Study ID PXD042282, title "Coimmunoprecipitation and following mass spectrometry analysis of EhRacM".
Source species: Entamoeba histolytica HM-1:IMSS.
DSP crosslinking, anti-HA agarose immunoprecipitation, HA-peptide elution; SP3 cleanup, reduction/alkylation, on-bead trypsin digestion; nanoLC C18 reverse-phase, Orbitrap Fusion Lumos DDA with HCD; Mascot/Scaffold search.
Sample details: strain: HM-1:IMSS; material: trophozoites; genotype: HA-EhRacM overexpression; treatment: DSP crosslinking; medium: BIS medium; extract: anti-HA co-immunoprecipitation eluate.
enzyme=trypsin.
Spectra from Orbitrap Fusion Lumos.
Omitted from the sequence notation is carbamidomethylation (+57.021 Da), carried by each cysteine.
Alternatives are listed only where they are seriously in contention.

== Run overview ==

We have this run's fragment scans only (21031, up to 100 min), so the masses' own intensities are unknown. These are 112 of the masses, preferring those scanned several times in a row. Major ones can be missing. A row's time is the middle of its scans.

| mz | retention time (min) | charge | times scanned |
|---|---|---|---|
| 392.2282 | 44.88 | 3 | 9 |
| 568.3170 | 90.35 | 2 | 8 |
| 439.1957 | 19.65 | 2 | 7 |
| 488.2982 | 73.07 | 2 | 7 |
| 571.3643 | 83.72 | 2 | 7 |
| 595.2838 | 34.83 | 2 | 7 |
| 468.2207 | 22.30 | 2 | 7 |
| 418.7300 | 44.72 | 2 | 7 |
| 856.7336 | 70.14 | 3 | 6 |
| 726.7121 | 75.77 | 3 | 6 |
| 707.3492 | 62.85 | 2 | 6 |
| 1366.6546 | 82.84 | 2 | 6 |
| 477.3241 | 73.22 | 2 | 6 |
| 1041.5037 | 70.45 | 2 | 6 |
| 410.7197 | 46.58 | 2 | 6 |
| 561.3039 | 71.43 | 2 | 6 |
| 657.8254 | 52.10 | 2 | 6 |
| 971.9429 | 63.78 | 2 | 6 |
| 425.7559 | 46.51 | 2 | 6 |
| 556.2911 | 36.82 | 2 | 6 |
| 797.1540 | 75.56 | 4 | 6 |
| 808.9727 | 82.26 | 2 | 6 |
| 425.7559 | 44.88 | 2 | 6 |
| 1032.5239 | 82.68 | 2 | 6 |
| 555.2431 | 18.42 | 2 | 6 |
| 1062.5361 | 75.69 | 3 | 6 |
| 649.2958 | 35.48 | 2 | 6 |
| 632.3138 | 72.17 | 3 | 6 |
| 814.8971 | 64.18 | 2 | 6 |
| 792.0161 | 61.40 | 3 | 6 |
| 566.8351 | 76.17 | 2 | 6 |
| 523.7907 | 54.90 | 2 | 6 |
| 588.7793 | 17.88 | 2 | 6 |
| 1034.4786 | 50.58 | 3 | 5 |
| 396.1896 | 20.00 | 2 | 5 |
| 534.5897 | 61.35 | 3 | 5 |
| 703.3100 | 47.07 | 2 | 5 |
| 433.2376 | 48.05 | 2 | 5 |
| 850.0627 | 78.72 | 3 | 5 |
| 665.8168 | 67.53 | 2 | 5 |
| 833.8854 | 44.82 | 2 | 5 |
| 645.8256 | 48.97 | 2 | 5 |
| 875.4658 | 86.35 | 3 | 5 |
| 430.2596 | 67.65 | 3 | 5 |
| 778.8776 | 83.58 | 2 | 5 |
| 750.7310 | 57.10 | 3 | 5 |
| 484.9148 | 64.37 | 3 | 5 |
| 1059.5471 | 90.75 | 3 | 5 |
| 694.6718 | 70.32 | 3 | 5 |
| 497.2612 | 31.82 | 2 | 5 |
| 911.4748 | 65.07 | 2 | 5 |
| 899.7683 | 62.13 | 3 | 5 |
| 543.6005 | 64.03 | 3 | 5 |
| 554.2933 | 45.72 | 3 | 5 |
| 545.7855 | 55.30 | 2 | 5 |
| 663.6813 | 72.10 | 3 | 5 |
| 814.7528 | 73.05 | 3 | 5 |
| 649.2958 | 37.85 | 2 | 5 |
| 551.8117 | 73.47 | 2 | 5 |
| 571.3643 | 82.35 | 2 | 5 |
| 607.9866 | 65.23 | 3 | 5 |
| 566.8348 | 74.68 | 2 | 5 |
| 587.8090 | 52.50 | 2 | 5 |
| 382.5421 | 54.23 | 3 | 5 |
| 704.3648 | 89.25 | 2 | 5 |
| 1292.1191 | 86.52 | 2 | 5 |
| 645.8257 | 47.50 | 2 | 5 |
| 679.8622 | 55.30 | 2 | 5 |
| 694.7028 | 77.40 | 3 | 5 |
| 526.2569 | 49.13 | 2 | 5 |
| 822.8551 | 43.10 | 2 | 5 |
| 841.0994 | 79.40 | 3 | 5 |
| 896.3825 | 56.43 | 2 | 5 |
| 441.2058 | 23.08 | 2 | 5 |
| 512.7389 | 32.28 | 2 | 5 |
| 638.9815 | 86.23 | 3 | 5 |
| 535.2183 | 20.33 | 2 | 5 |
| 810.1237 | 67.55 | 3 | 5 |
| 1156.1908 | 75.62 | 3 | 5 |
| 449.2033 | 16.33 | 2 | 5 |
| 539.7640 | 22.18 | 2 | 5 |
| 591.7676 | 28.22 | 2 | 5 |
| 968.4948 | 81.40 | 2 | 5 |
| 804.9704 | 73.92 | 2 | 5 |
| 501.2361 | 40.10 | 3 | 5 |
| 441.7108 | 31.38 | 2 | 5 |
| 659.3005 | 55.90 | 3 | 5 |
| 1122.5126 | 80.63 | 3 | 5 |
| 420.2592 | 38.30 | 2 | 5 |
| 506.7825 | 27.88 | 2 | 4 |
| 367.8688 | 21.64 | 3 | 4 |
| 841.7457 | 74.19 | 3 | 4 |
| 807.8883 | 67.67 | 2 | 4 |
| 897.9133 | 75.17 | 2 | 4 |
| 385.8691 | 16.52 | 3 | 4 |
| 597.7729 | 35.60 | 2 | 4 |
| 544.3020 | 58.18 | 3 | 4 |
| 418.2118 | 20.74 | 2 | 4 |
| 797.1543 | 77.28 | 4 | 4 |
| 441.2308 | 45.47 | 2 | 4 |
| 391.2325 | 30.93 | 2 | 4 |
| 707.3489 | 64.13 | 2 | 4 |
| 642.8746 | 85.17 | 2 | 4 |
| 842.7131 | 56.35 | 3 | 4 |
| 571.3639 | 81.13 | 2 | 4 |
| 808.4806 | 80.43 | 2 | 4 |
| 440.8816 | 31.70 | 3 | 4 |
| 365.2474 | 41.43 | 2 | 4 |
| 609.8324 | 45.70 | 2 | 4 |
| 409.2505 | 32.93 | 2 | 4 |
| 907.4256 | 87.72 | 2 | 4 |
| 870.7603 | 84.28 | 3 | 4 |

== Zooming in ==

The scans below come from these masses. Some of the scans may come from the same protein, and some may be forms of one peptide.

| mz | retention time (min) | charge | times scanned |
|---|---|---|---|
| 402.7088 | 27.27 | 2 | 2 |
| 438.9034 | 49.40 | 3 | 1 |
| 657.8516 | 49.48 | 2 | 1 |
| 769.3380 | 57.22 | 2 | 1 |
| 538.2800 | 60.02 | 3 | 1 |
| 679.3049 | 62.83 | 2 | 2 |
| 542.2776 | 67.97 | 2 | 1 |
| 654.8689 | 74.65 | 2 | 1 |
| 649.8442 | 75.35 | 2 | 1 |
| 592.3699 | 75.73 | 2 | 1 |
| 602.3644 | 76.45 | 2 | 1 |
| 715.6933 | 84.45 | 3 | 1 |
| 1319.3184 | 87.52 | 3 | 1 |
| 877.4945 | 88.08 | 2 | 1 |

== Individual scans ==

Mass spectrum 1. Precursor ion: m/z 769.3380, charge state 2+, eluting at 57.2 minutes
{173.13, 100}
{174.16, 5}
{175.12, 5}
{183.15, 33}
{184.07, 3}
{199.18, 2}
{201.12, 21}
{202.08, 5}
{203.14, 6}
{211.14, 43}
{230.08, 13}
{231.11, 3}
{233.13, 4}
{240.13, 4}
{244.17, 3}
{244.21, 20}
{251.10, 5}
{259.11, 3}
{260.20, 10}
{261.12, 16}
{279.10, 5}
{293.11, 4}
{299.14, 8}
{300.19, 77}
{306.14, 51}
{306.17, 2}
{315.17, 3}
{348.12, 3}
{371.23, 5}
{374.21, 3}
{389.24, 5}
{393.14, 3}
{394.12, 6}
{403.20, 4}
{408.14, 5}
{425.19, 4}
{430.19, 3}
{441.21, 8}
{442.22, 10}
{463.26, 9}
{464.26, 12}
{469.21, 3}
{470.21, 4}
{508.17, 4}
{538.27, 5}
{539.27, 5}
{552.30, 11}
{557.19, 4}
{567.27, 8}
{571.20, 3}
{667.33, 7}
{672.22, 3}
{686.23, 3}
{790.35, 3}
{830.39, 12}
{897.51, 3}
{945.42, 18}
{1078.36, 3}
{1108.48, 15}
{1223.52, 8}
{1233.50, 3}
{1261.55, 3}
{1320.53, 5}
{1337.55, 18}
Marked peaks:
- 260.20: y2
- 389.24: y3
- 552.30: y4
- 667.33: y5
- 830.39: y6
- 945.42: y7
- 1108.48: y8
- 1223.52: y9
- 1337.55: y10
- 201.12: b2
- 315.17: b3
- 430.19: b4
- 371.23: y3-H2O
- 1320.53: y10-NH3
- 173.13: a2
- 393.14: internal NDY
- 394.12: internal DYD
- 408.14: internal DYE
- 508.17: internal NDYD
- 557.19: internal DYDY
- 571.20: internal YDYE
Proposed peptide: SINDYDYDYEIK
Estimated probability: 99%
Competing matches: none close
From: Uncharacterized protein (EHI_069510, C4LWN9)

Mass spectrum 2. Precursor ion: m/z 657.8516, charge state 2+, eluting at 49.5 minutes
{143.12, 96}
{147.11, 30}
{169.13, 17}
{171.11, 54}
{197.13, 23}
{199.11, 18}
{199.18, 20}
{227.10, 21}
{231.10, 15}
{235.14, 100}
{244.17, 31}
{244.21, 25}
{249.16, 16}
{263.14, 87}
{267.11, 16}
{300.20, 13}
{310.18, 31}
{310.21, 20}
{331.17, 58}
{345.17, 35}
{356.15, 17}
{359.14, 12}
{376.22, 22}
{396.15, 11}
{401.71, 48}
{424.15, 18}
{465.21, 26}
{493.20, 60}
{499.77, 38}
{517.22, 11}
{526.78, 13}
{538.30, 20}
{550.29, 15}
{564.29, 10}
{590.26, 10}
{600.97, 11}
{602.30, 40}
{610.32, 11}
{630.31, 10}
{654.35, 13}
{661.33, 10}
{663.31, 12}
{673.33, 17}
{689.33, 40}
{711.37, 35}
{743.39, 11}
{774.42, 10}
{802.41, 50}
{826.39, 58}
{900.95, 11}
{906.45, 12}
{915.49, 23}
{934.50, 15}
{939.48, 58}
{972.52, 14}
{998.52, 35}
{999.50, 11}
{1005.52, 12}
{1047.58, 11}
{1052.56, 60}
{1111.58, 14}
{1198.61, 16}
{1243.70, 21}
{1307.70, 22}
Marked peaks:
- 147.11: y1
- 310.18: y2
- 610.32: y5
- 711.37: y6
- 826.39: y7
- 939.48: y8
- 1052.56: y9
- 526.78: y9++
- 263.14: b2
- 376.22: b3
- 1005.52: b9
- 1198.61: y10-NH3
- 235.14: a2
Proposed peptide: VYLLDTGKDYK
Estimated probability: 99%
Competing matches: none close
From: Protein transport protein Sec24, putative (EHI_048310, A0A8U0WPL7)

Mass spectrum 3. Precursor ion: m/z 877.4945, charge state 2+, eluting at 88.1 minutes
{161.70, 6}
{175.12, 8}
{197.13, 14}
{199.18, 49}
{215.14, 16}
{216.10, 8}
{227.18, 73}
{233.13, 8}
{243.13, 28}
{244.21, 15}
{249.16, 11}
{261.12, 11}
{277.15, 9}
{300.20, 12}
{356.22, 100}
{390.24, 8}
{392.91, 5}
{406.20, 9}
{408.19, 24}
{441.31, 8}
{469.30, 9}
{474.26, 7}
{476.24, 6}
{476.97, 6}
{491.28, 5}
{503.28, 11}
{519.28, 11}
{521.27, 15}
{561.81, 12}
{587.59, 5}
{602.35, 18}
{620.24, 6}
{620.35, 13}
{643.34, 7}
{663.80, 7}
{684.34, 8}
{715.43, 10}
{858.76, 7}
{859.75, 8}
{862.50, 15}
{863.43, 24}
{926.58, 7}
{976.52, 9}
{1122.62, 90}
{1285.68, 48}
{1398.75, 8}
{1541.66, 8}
Marked peaks:
- 503.28: y4
- 602.35: y5
- 715.43: y6
- 862.50: y7
- 1122.62: y9
- 561.81: y9++
- 1285.68: y10
- 643.34: y10++
- 1398.75: y11
- 227.18: b2
- 356.22: b3
- 469.30: b4
- 199.18: a2
- 441.31: a4
- 215.14: internal LE-CO
- 233.13: internal YP-CO
- 243.13: internal LE
- 249.16: internal IY-CO
- 261.12: internal YP
- 277.15: internal IY
- 406.20: internal EIY
- 408.19: internal PYF
- 519.28: internal LEIY
- 521.27: internal PYFI
- 620.35: internal PYFIV
Proposed peptide: ILEIYPYFIVNEIK
Estimated probability: 99%
Competing matches: none close
From: Uncharacterized protein (EHI_069510, C4LWN9)

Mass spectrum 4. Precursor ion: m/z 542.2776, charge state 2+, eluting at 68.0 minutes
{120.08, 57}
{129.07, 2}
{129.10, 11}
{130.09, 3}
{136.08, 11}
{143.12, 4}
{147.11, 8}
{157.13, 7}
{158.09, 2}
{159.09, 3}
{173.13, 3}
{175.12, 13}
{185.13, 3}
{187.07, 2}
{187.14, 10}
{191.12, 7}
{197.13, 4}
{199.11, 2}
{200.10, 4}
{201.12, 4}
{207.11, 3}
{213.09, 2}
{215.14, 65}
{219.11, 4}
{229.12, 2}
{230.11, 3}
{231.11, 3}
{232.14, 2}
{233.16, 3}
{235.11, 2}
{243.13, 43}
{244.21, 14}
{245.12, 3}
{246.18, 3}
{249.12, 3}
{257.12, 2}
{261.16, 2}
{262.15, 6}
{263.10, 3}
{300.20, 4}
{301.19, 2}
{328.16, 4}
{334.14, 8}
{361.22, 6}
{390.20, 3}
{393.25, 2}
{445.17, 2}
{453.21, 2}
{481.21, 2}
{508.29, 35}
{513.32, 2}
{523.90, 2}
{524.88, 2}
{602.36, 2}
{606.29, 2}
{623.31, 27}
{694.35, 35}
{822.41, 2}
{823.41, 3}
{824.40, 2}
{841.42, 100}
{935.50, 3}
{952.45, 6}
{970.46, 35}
Marked peaks:
- 175.12: y1
- 262.15: y2
- 361.22: y3
- 508.29: y4
- 623.31: y5
- 694.35: y6
- 841.42: y7
- 970.46: y8
- 243.13: b2
- 390.20: b3
- 822.41: b7
- 158.09: y1-NH3
- 245.12: y2-NH3
- 606.29: y5-NH3
- 823.41: y7-H2O
- 824.40: y7-NH3
- 952.45: y8-H2O
- 215.14: a2
- 187.07: internal AD
- 191.12: internal FA-CO
- 219.11: internal FA
- 235.11: internal DF-CO
- 263.10: internal DF
- 334.14: internal FAD
- 481.21: internal FADF
- 120.08: Imm-F
Proposed peptide: IEFADFVSR
Estimated probability: 99%
Competing matches: none close
From: Protein kinase, putative (EHI_148900, C4LT57)

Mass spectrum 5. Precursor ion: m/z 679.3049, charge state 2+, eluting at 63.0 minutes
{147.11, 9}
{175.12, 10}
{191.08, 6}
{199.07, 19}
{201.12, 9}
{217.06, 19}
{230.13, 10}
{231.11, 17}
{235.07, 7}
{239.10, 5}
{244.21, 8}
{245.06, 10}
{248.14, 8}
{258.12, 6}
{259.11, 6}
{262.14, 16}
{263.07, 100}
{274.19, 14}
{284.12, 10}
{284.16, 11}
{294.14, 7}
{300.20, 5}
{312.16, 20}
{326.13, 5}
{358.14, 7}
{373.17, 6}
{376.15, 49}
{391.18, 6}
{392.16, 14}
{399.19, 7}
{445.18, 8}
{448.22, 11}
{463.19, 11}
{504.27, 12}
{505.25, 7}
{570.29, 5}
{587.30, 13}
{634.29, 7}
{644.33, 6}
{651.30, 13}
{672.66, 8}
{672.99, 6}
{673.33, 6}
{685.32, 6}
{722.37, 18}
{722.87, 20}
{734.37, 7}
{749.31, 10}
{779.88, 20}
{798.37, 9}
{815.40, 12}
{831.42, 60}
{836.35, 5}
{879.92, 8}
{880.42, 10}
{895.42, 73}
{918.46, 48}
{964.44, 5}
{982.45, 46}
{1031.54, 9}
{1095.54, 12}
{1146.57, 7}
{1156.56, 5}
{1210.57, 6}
Marked peaks:
- 147.11: y1
- 262.14: y2
- 391.18: y3
- 504.27: y4
- 651.30: y5
- 798.37: y6
- 895.42: y7
- 448.22: y7++
- 982.45: y8
- 1095.54: y9
- 1210.57: y10
- 263.07: b2
- 376.15: b3
- 463.19: b4
- 373.17: y3-H2O
- 587.30: y5-CH4SO
- 734.37: y6-CH4SO
- 831.42: y7-CH4SO
- 918.46: y8-CH4SO
- 964.44: y8-H2O
- 1031.54: y9-CH4SO
- 1146.57: y10-CH4SO
- 199.07: b2-CH4SO
- 245.06: b2-H2O
- 312.16: b3-CH4SO
- 358.14: b3-H2O
- 399.19: b4-CH4SO
- 445.18: b4-H2O
- 235.07: a2
- 201.12: internal LS
- 392.16: internal PFM(ox)
- 505.25: internal PFM(ox)L
- 634.29: internal PFM(ox)LE
- 749.31: internal PFM(ox)LED
Proposed peptide: M(ox)DLSPFM(ox)LEDK
Estimated probability: 99%
Competing matches: none close
From: Protein transport protein Sec24, putative (EHI_048310, A0A8U0WPL7)

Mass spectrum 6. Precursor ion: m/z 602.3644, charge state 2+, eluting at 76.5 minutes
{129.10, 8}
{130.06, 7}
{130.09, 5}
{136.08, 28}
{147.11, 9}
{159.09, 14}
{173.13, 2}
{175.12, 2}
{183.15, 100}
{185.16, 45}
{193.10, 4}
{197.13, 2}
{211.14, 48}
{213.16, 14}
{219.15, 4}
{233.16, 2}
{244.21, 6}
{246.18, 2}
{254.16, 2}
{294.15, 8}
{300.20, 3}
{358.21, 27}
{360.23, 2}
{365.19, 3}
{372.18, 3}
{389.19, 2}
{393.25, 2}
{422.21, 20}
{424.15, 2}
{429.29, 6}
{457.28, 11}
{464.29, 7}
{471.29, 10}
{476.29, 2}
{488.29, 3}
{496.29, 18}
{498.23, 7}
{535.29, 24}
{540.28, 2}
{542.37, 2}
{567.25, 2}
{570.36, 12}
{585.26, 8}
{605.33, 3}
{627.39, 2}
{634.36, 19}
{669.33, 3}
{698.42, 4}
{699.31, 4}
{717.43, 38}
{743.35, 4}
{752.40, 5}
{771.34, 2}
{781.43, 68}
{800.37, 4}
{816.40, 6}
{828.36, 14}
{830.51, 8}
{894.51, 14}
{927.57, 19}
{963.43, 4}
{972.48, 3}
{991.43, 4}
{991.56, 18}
Marked peaks:
- 147.11: y1
- 294.15: y2
- 365.19: y3
- 422.21: y4
- 535.29: y5
- 634.36: y6
- 781.43: y7
- 894.51: y8
- 991.56: y9
- 496.29: y9++
- 213.16: b2
- 570.36: b5
- 129.10: y1-H2O
- 130.09: y1-NH3
- 358.21: y4-CH4SO
- 471.29: y5-CH4SO
- 717.43: y7-CH4SO
- 830.51: y8-CH4SO
- 927.57: y9-CH4SO
- 464.29: y9-CH4SO++
- 185.16: a2
- 542.37: a5
- 360.23: internal IFV
- 389.19: internal LGAM(ox)
- 457.28: internal VPIF
- 627.39: internal PIFVLG
Proposed peptide: LVPIFVLGAM(ox)K
Estimated probability: 99%
Competing matches: none close
From: Protein transport protein Sec24, putative (EHI_048310, A0A8U0WPL7)
Probable co-eluting peptide: RPEDSWGYFEM(ox)FVK (3+), giving y2 246.18, b2 254.16, y3 393.25, b4 498.23, y4 540.28, b5 585.26, y5 669.33, b6 771.34, y6 816.40, b7 828.36, b8 991.43

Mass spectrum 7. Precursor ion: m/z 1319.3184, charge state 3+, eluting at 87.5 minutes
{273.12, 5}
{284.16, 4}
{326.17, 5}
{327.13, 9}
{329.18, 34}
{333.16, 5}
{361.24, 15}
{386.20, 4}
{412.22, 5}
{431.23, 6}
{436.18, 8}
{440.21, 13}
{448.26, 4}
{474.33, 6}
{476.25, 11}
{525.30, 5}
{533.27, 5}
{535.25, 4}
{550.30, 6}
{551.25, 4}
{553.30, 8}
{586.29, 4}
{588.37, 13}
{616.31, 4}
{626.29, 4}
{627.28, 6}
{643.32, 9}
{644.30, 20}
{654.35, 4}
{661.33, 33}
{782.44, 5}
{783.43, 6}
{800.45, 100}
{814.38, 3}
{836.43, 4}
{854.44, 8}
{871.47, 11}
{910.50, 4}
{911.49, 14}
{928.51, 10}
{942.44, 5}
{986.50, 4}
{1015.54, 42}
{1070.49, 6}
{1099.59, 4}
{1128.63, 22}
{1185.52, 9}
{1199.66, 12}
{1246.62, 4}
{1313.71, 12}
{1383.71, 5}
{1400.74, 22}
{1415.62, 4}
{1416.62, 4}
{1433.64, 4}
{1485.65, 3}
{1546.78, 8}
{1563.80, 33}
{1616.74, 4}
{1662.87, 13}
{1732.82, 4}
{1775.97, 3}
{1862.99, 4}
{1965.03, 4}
Marked peaks:
- 361.24: y3
- 474.33: y4
- 588.37: y5
- 800.45: y7
- 928.51: y8
- 1015.54: y9
- 1128.63: y10
- 1199.66: y11
- 1313.71: y12
- 1400.74: y13
- 1563.80: y14
- 1662.87: y15
- 1775.97: y16
- 1862.99: y17
- 329.18: b3
- 476.25: b4
- 533.27: b5
- 661.33: b6
- 871.47: b8
- 986.50: b9
- 1099.59: b10
- 1246.62: b11
- 782.44: y7-H2O
- 783.43: y7-NH3
- 910.50: y8-H2O
- 911.49: y8-NH3
- 1383.71: y13-NH3
- 1546.78: y14-NH3
- 643.32: b6-H2O
- 644.30: b6-NH3
- 854.44: b8-NH3
- 448.26: a4
- 273.12: internal SNA
- 326.17: internal PID
- 327.13: internal PDN
- 333.16: internal FGQ
- 386.20: internal SNAL
- 436.18: internal YSNA
- 440.21: internal PDNL
- 553.30: internal PDNLL
- 586.29: internal PIDLM(ox)
- 654.35: internal PDNLLT
Proposed peptide: TNLFGQPIDLM(ox)NNQQDFTSLVYSNALSQPDNLLTK
Estimated probability: 99%
Competing matches: none close
From: Protein transport protein Sec24, putative (EHI_048310, A0A8U0WPL7)

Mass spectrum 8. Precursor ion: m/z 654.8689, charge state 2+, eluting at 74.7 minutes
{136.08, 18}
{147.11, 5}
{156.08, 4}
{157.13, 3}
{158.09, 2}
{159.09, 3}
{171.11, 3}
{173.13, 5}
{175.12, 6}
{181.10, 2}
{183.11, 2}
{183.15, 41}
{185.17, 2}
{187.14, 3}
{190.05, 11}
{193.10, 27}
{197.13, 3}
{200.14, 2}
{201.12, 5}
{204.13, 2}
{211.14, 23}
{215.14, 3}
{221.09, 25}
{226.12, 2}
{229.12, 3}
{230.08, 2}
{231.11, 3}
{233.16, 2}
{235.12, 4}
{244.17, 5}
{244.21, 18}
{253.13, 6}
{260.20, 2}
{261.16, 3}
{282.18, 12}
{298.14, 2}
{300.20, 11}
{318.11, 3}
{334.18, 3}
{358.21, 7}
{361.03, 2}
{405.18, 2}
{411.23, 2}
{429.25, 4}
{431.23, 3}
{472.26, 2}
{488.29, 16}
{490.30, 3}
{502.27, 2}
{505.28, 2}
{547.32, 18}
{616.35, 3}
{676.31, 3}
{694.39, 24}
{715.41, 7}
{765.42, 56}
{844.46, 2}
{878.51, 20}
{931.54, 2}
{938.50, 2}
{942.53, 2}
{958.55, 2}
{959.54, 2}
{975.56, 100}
Marked peaks:
- 175.12: y1
- 490.30: y4
- 547.32: y5
- 694.39: y6
- 765.42: y7
- 878.51: y8
- 975.56: y9
- 488.29: y9++
- 221.09: b2
- 334.18: b3
- 431.23: b4
- 158.09: y1-NH3
- 193.10: a2
- 183.15: internal IP-CO
- 187.14: internal TI-CO
- 197.13: internal TI-H2O
- 211.14: internal IP
- 215.14: internal TI
- 282.18: internal PLA
- 429.25: internal PLAF
- 136.08: Imm-Y
Proposed peptide: GYIPLAFGTITR
Estimated probability: 99%
Competing matches: none close
From: Protein kinase, putative (EHI_148900, C4LT57)

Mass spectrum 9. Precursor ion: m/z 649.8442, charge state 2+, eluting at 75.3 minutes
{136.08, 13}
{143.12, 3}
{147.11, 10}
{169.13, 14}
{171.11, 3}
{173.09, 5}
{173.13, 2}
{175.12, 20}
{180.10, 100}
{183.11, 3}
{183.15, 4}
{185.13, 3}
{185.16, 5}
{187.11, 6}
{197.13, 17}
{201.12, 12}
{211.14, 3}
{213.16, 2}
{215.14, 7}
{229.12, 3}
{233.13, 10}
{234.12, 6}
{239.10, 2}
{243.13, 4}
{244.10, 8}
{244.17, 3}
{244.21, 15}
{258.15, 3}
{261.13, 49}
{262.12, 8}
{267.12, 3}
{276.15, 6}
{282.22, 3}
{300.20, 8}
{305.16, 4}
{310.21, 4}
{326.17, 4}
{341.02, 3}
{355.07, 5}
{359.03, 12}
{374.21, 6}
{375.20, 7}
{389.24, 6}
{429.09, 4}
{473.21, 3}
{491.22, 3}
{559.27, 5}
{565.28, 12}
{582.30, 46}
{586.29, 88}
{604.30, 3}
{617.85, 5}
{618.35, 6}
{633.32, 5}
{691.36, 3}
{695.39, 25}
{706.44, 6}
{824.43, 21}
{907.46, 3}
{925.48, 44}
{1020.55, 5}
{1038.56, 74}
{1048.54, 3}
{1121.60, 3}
Marked peaks:
- 175.12: y1
- 582.30: y4
- 695.39: y5
- 824.43: y6
- 925.48: y7
- 1038.56: y8
- 261.13: b2
- 374.21: b3
- 604.30: b5
- 305.16: y2-NH3
- 565.28: y4-NH3
- 907.46: y7-H2O
- 1020.55: y8-H2O
- 1121.60: y9-CH4SO
- 197.13: b2-CH4SO
- 310.21: b3-CH4SO
- 586.29: b5-H2O
- 233.13: a2
- 617.85: precursor-CH4SO++
- 183.15: internal IP-CO
- 211.14: internal IP
- 215.14: internal LT
- 243.13: internal EI
- 491.22: internal M(ox)LTE
- 136.08: Imm-Y
- 618.35: precursor-CH4SO++ 13C
Proposed peptide: LM(ox)LTEIPYFR
Estimated probability: 99%
Competing matches: none close
From: Zinc finger protein, putative (EHI_126220, C4LW07)

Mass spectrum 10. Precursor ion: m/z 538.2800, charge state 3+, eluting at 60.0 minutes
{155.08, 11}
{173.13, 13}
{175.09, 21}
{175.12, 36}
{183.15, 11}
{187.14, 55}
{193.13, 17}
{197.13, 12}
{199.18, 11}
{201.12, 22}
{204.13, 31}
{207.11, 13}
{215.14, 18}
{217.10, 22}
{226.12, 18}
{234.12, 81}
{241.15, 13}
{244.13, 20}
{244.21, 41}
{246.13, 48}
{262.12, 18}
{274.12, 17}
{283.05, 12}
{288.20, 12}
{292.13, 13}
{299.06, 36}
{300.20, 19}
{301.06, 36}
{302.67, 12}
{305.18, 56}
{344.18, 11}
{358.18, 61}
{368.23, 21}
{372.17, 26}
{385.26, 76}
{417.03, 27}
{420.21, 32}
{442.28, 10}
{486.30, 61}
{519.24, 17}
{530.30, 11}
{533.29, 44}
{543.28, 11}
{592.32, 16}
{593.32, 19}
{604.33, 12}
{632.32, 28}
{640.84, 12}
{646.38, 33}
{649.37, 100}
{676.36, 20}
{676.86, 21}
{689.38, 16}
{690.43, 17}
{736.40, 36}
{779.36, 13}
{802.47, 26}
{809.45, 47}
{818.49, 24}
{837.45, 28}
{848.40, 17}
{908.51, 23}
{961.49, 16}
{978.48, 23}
Marked peaks:
- 204.13: y2
- 305.18: y3
- 420.21: y4
- 533.29: y5
- 646.38: y6
- 809.45: y7
- 908.51: y8
- 640.84: y11++
- 676.36: y12++
- 262.12: b2
- 234.12: a2
- 676.86: y12++ 13C
Proposed peptide: NFAEDKVYLLDTGK
Estimated probability: 99%
Competing matches: none close
From: Protein transport protein Sec24, putative (EHI_048310, A0A8U0WPL7)
Probable co-eluting peptide: FSHFLM(ox)TSYTPLR (3+), giving y1 175.12, y2 288.20, b3 372.17, y3 385.26, y4 486.30, b4 519.24, b5 632.32, y5 649.37, y6 736.40, b6 779.36, y7 837.45

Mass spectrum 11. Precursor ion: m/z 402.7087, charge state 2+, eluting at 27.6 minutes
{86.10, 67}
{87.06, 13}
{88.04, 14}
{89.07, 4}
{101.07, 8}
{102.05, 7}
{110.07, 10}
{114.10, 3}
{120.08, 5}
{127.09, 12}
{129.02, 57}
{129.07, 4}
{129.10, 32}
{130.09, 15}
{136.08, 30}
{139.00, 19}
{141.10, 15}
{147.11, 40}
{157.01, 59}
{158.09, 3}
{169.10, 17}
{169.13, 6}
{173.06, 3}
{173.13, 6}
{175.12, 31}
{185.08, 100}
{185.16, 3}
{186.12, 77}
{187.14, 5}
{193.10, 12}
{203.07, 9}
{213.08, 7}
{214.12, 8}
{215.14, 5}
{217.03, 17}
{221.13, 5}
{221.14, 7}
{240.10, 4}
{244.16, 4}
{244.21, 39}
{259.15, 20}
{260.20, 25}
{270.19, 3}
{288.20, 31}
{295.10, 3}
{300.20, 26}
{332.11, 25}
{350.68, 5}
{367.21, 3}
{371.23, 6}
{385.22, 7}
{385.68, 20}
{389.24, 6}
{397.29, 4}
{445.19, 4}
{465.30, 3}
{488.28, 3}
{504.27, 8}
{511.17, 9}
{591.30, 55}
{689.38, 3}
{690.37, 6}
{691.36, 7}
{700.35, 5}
Marked peaks:
- 147.11: y1
- 260.20: y2
- 389.24: y3
- 504.27: y4
- 591.30: y5
- 690.37: y6
- 214.12: b2
- 129.10: y1-H2O
- 130.09: y1-NH3
- 371.23: y3-H2O
- 87.06: a1
- 186.12: a2
- 332.11: internal SDE
- 445.19: internal SDEI
- 86.10: Imm-L/I
- 88.04: Imm-D
- 102.05: Imm-E
Proposed peptide: NVSDEIK
Estimated probability: 99%
Competing matches: none close
From: Protein transport protein Sec24, putative (EHI_048310, A0A8U0WPL7)

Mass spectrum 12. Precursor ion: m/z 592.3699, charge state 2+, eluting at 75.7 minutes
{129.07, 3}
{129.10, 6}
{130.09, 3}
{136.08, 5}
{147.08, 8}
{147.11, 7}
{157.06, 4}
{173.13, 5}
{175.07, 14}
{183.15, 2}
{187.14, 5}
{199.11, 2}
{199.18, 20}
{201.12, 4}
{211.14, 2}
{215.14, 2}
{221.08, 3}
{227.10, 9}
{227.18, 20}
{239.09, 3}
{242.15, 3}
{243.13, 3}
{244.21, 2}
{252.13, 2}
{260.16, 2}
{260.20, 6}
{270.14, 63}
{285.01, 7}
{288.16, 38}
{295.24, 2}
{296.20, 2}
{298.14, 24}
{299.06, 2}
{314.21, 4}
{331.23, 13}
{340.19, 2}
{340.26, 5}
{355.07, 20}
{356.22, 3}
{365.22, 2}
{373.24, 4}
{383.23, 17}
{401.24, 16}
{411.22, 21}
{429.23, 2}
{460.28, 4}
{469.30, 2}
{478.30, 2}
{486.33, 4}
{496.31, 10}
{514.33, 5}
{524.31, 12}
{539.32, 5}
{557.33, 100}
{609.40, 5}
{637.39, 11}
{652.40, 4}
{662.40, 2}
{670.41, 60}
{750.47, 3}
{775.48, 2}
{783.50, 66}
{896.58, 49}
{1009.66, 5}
Marked peaks:
- 147.11: y1
- 260.20: y2
- 331.23: y3
- 460.28: y4
- 557.33: y5
- 670.41: y6
- 783.50: y7
- 896.58: y8
- 1009.66: y9
- 175.07: b2
- 288.16: b3
- 401.24: b4
- 514.33: b5
- 129.10: y1-H2O
- 130.09: y1-NH3
- 314.21: y3-NH3
- 539.32: y5-H2O
- 652.40: y6-H2O
- 157.06: b2-H2O
- 270.14: b3-H2O
- 383.23: b4-H2O
- 496.31: b5-H2O
- 609.40: b6-H2O
- 147.08: a2
- 260.16: a3
- 373.24: a4
- 486.33: a5
- 173.13: internal SI-CO
- 183.15: internal LP-CO
- 199.11: internal PE-CO
- 199.18: internal IL-CO
- 201.12: internal SI
- 211.14: internal LP
- 227.10: internal PE
- 227.18: internal IL
- 298.14: internal PEA
- 340.19: internal LPE
- 340.26: internal ILL
- 411.22: internal LPEA
Proposed peptide: SSILLLPEALK
Estimated probability: 99%
Competing matches: none close
From: Protein transport protein Sec24, putative (EHI_048310, A0A8U0WPL7)

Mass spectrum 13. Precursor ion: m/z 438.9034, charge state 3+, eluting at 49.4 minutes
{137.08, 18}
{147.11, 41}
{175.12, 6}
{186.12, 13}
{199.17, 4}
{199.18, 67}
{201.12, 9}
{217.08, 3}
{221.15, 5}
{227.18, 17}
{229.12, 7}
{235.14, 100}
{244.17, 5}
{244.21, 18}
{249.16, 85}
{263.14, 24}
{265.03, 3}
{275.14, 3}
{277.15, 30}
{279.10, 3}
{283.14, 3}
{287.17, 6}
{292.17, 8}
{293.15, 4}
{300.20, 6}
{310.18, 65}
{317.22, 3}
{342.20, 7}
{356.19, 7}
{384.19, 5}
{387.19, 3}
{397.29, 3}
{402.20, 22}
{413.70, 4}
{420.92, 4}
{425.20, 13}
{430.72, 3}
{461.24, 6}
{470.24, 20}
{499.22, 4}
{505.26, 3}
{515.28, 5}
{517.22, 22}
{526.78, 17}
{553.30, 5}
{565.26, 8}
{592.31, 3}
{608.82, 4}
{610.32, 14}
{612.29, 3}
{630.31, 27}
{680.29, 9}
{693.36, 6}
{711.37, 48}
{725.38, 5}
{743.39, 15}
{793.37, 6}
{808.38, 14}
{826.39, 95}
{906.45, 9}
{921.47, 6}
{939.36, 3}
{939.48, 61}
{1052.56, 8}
Same neutral mass as scan 2, at another charge and at about the same time. Shared peaks include scan 2's y1, y2, y5, y6, y7, y8, y9 and y9++.
Marked peaks:
- 147.11: y1
- 310.18: y2
- 425.20: y3
- 553.30: y4
- 277.15: y4++
- 610.32: y5
- 711.37: y6
- 356.19: y6++
- 826.39: y7
- 413.70: y7++
- 939.48: y8
- 470.24: y8++
- 1052.56: y9
- 526.78: y9++
- 263.14: b2
- 292.17: y2-H2O
- 293.15: y2-NH3
- 592.31: y5-H2O
- 693.36: y6-H2O
- 808.38: y7-H2O
- 921.47: y8-H2O
- 461.24: y8-H2O++
- 235.14: a2
- 186.12: internal GK
- 199.18: internal LL-CO
- 201.12: internal LD-CO
- 217.08: internal DT
- 227.18: internal LL
- 229.12: internal LD
- 279.10: internal DY
- 287.17: internal TGK
- 342.20: internal LLD
- 387.19: internal LDTG
- 402.20: internal DTGK
- 505.26: internal YLLD
Proposed peptide: VYLLDTGKDYK
Estimated probability: 99%
Competing matches: none close
From: Protein transport protein Sec24, putative (EHI_048310, A0A8U0WPL7)

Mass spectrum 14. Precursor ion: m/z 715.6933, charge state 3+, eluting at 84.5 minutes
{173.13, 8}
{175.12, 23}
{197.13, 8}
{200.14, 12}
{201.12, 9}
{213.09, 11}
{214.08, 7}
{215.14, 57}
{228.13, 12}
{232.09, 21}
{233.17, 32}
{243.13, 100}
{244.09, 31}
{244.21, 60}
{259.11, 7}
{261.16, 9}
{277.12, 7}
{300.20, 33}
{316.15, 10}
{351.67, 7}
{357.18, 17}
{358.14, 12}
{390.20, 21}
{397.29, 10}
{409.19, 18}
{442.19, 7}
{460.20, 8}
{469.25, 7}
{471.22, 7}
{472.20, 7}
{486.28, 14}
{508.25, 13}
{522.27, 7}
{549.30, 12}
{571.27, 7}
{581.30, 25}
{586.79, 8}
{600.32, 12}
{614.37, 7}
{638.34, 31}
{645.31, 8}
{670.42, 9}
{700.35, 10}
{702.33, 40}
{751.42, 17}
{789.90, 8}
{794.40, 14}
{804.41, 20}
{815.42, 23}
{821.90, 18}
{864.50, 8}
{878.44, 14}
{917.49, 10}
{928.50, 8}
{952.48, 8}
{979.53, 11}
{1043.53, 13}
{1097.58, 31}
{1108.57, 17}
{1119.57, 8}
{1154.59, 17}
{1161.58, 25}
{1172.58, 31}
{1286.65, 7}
Marked peaks:
- 175.12: y1
- 409.19: y3
- 508.25: y4
- 645.31: y5
- 702.33: y6
- 351.67: y6++
- 815.42: y7
- 928.50: y8
- 1043.53: y9
- 522.27: y9++
- 1172.58: y10
- 586.79: y10++
- 700.35: y12++
- 821.90: y14++
- 878.44: y15++
- 243.13: b2
- 390.20: b3
- 638.34: y6-CH4SO
- 751.42: y7-CH4SO
- 864.50: y8-CH4SO
- 979.53: y9-CH4SO
- 1108.57: y10-CH4SO
- 789.90: y14-CH4SO++
- 215.14: a2
- 357.18: internal LNE
- 358.14: internal NEN
- 471.22: internal LNEN
- 472.20: internal NIED
Proposed peptide: LEFLNENIEDIIGHVSM(ox)R
Estimated probability: 99%
Competing matches: none close
From: Uncharacterized protein (EHI_109000, C4M7E0)

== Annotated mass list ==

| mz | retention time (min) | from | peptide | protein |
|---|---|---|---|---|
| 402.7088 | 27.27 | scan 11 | NVSDEIK | Protein transport protein Sec24, putative (A0A8U0WPL7) |
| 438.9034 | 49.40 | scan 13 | VYLLDTGKDYK | Protein transport protein Sec24, putative (A0A8U0WPL7) |
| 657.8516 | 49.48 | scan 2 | VYLLDTGKDYK | Protein transport protein Sec24, putative (A0A8U0WPL7) |
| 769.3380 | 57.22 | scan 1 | SINDYDYDYEIK | Uncharacterized protein (C4LWN9) |
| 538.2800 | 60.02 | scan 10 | NFAEDKVYLLDTGK | Protein transport protein Sec24, putative (A0A8U0WPL7) |
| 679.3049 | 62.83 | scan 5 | M(ox)DLSPFM(ox)LEDK | Protein transport protein Sec24, putative (A0A8U0WPL7) |
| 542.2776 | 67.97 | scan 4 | IEFADFVSR | Protein kinase, putative (C4LT57) |
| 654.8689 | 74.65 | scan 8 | GYIPLAFGTITR | Protein kinase, putative (C4LT57) |
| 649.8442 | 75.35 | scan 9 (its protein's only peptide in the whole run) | LM(ox)LTEIPYFR | Zinc finger protein, putative (C4LW07) (rests on one peptide) |
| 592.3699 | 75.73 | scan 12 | SSILLLPEALK | Protein transport protein Sec24, putative (A0A8U0WPL7) |
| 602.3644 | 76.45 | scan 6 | LVPIFVLGAM(ox)K | Protein transport protein Sec24, putative (A0A8U0WPL7) |
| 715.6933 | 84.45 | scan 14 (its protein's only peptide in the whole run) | LEFLNENIEDIIGHVSM(ox)R | Uncharacterized protein (C4M7E0) (rests on one peptide) |
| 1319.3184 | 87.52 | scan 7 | TNLFGQPIDLM(ox)NNQQDFTSLVYSNALSQPDNLLTK | Protein transport protein Sec24, putative (A0A8U0WPL7) |
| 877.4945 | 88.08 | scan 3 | ILEIYPYFIVNEIK | Uncharacterized protein (C4LWN9) |

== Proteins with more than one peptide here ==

- Scans 1 and 3: 2 peptides of Uncharacterized protein (EHI_069510, C4LWN9). These scans cover residues 60-73 and 112-123 of its 149 residues.
- Scans 2, 5, 6, 7, 10, 11, 12 and 13: 7 peptides of Protein transport protein Sec24, putative (EHI_048310, A0A8U0WPL7). These scans cover residues 655-676, 755-771, 777-818 and 842-852 of its 876 residues.
- Scans 4 and 8: 2 peptides of Protein kinase, putative (EHI_148900, C4LT57). These scans cover residues 58-69 and 461-469 of its 479 residues.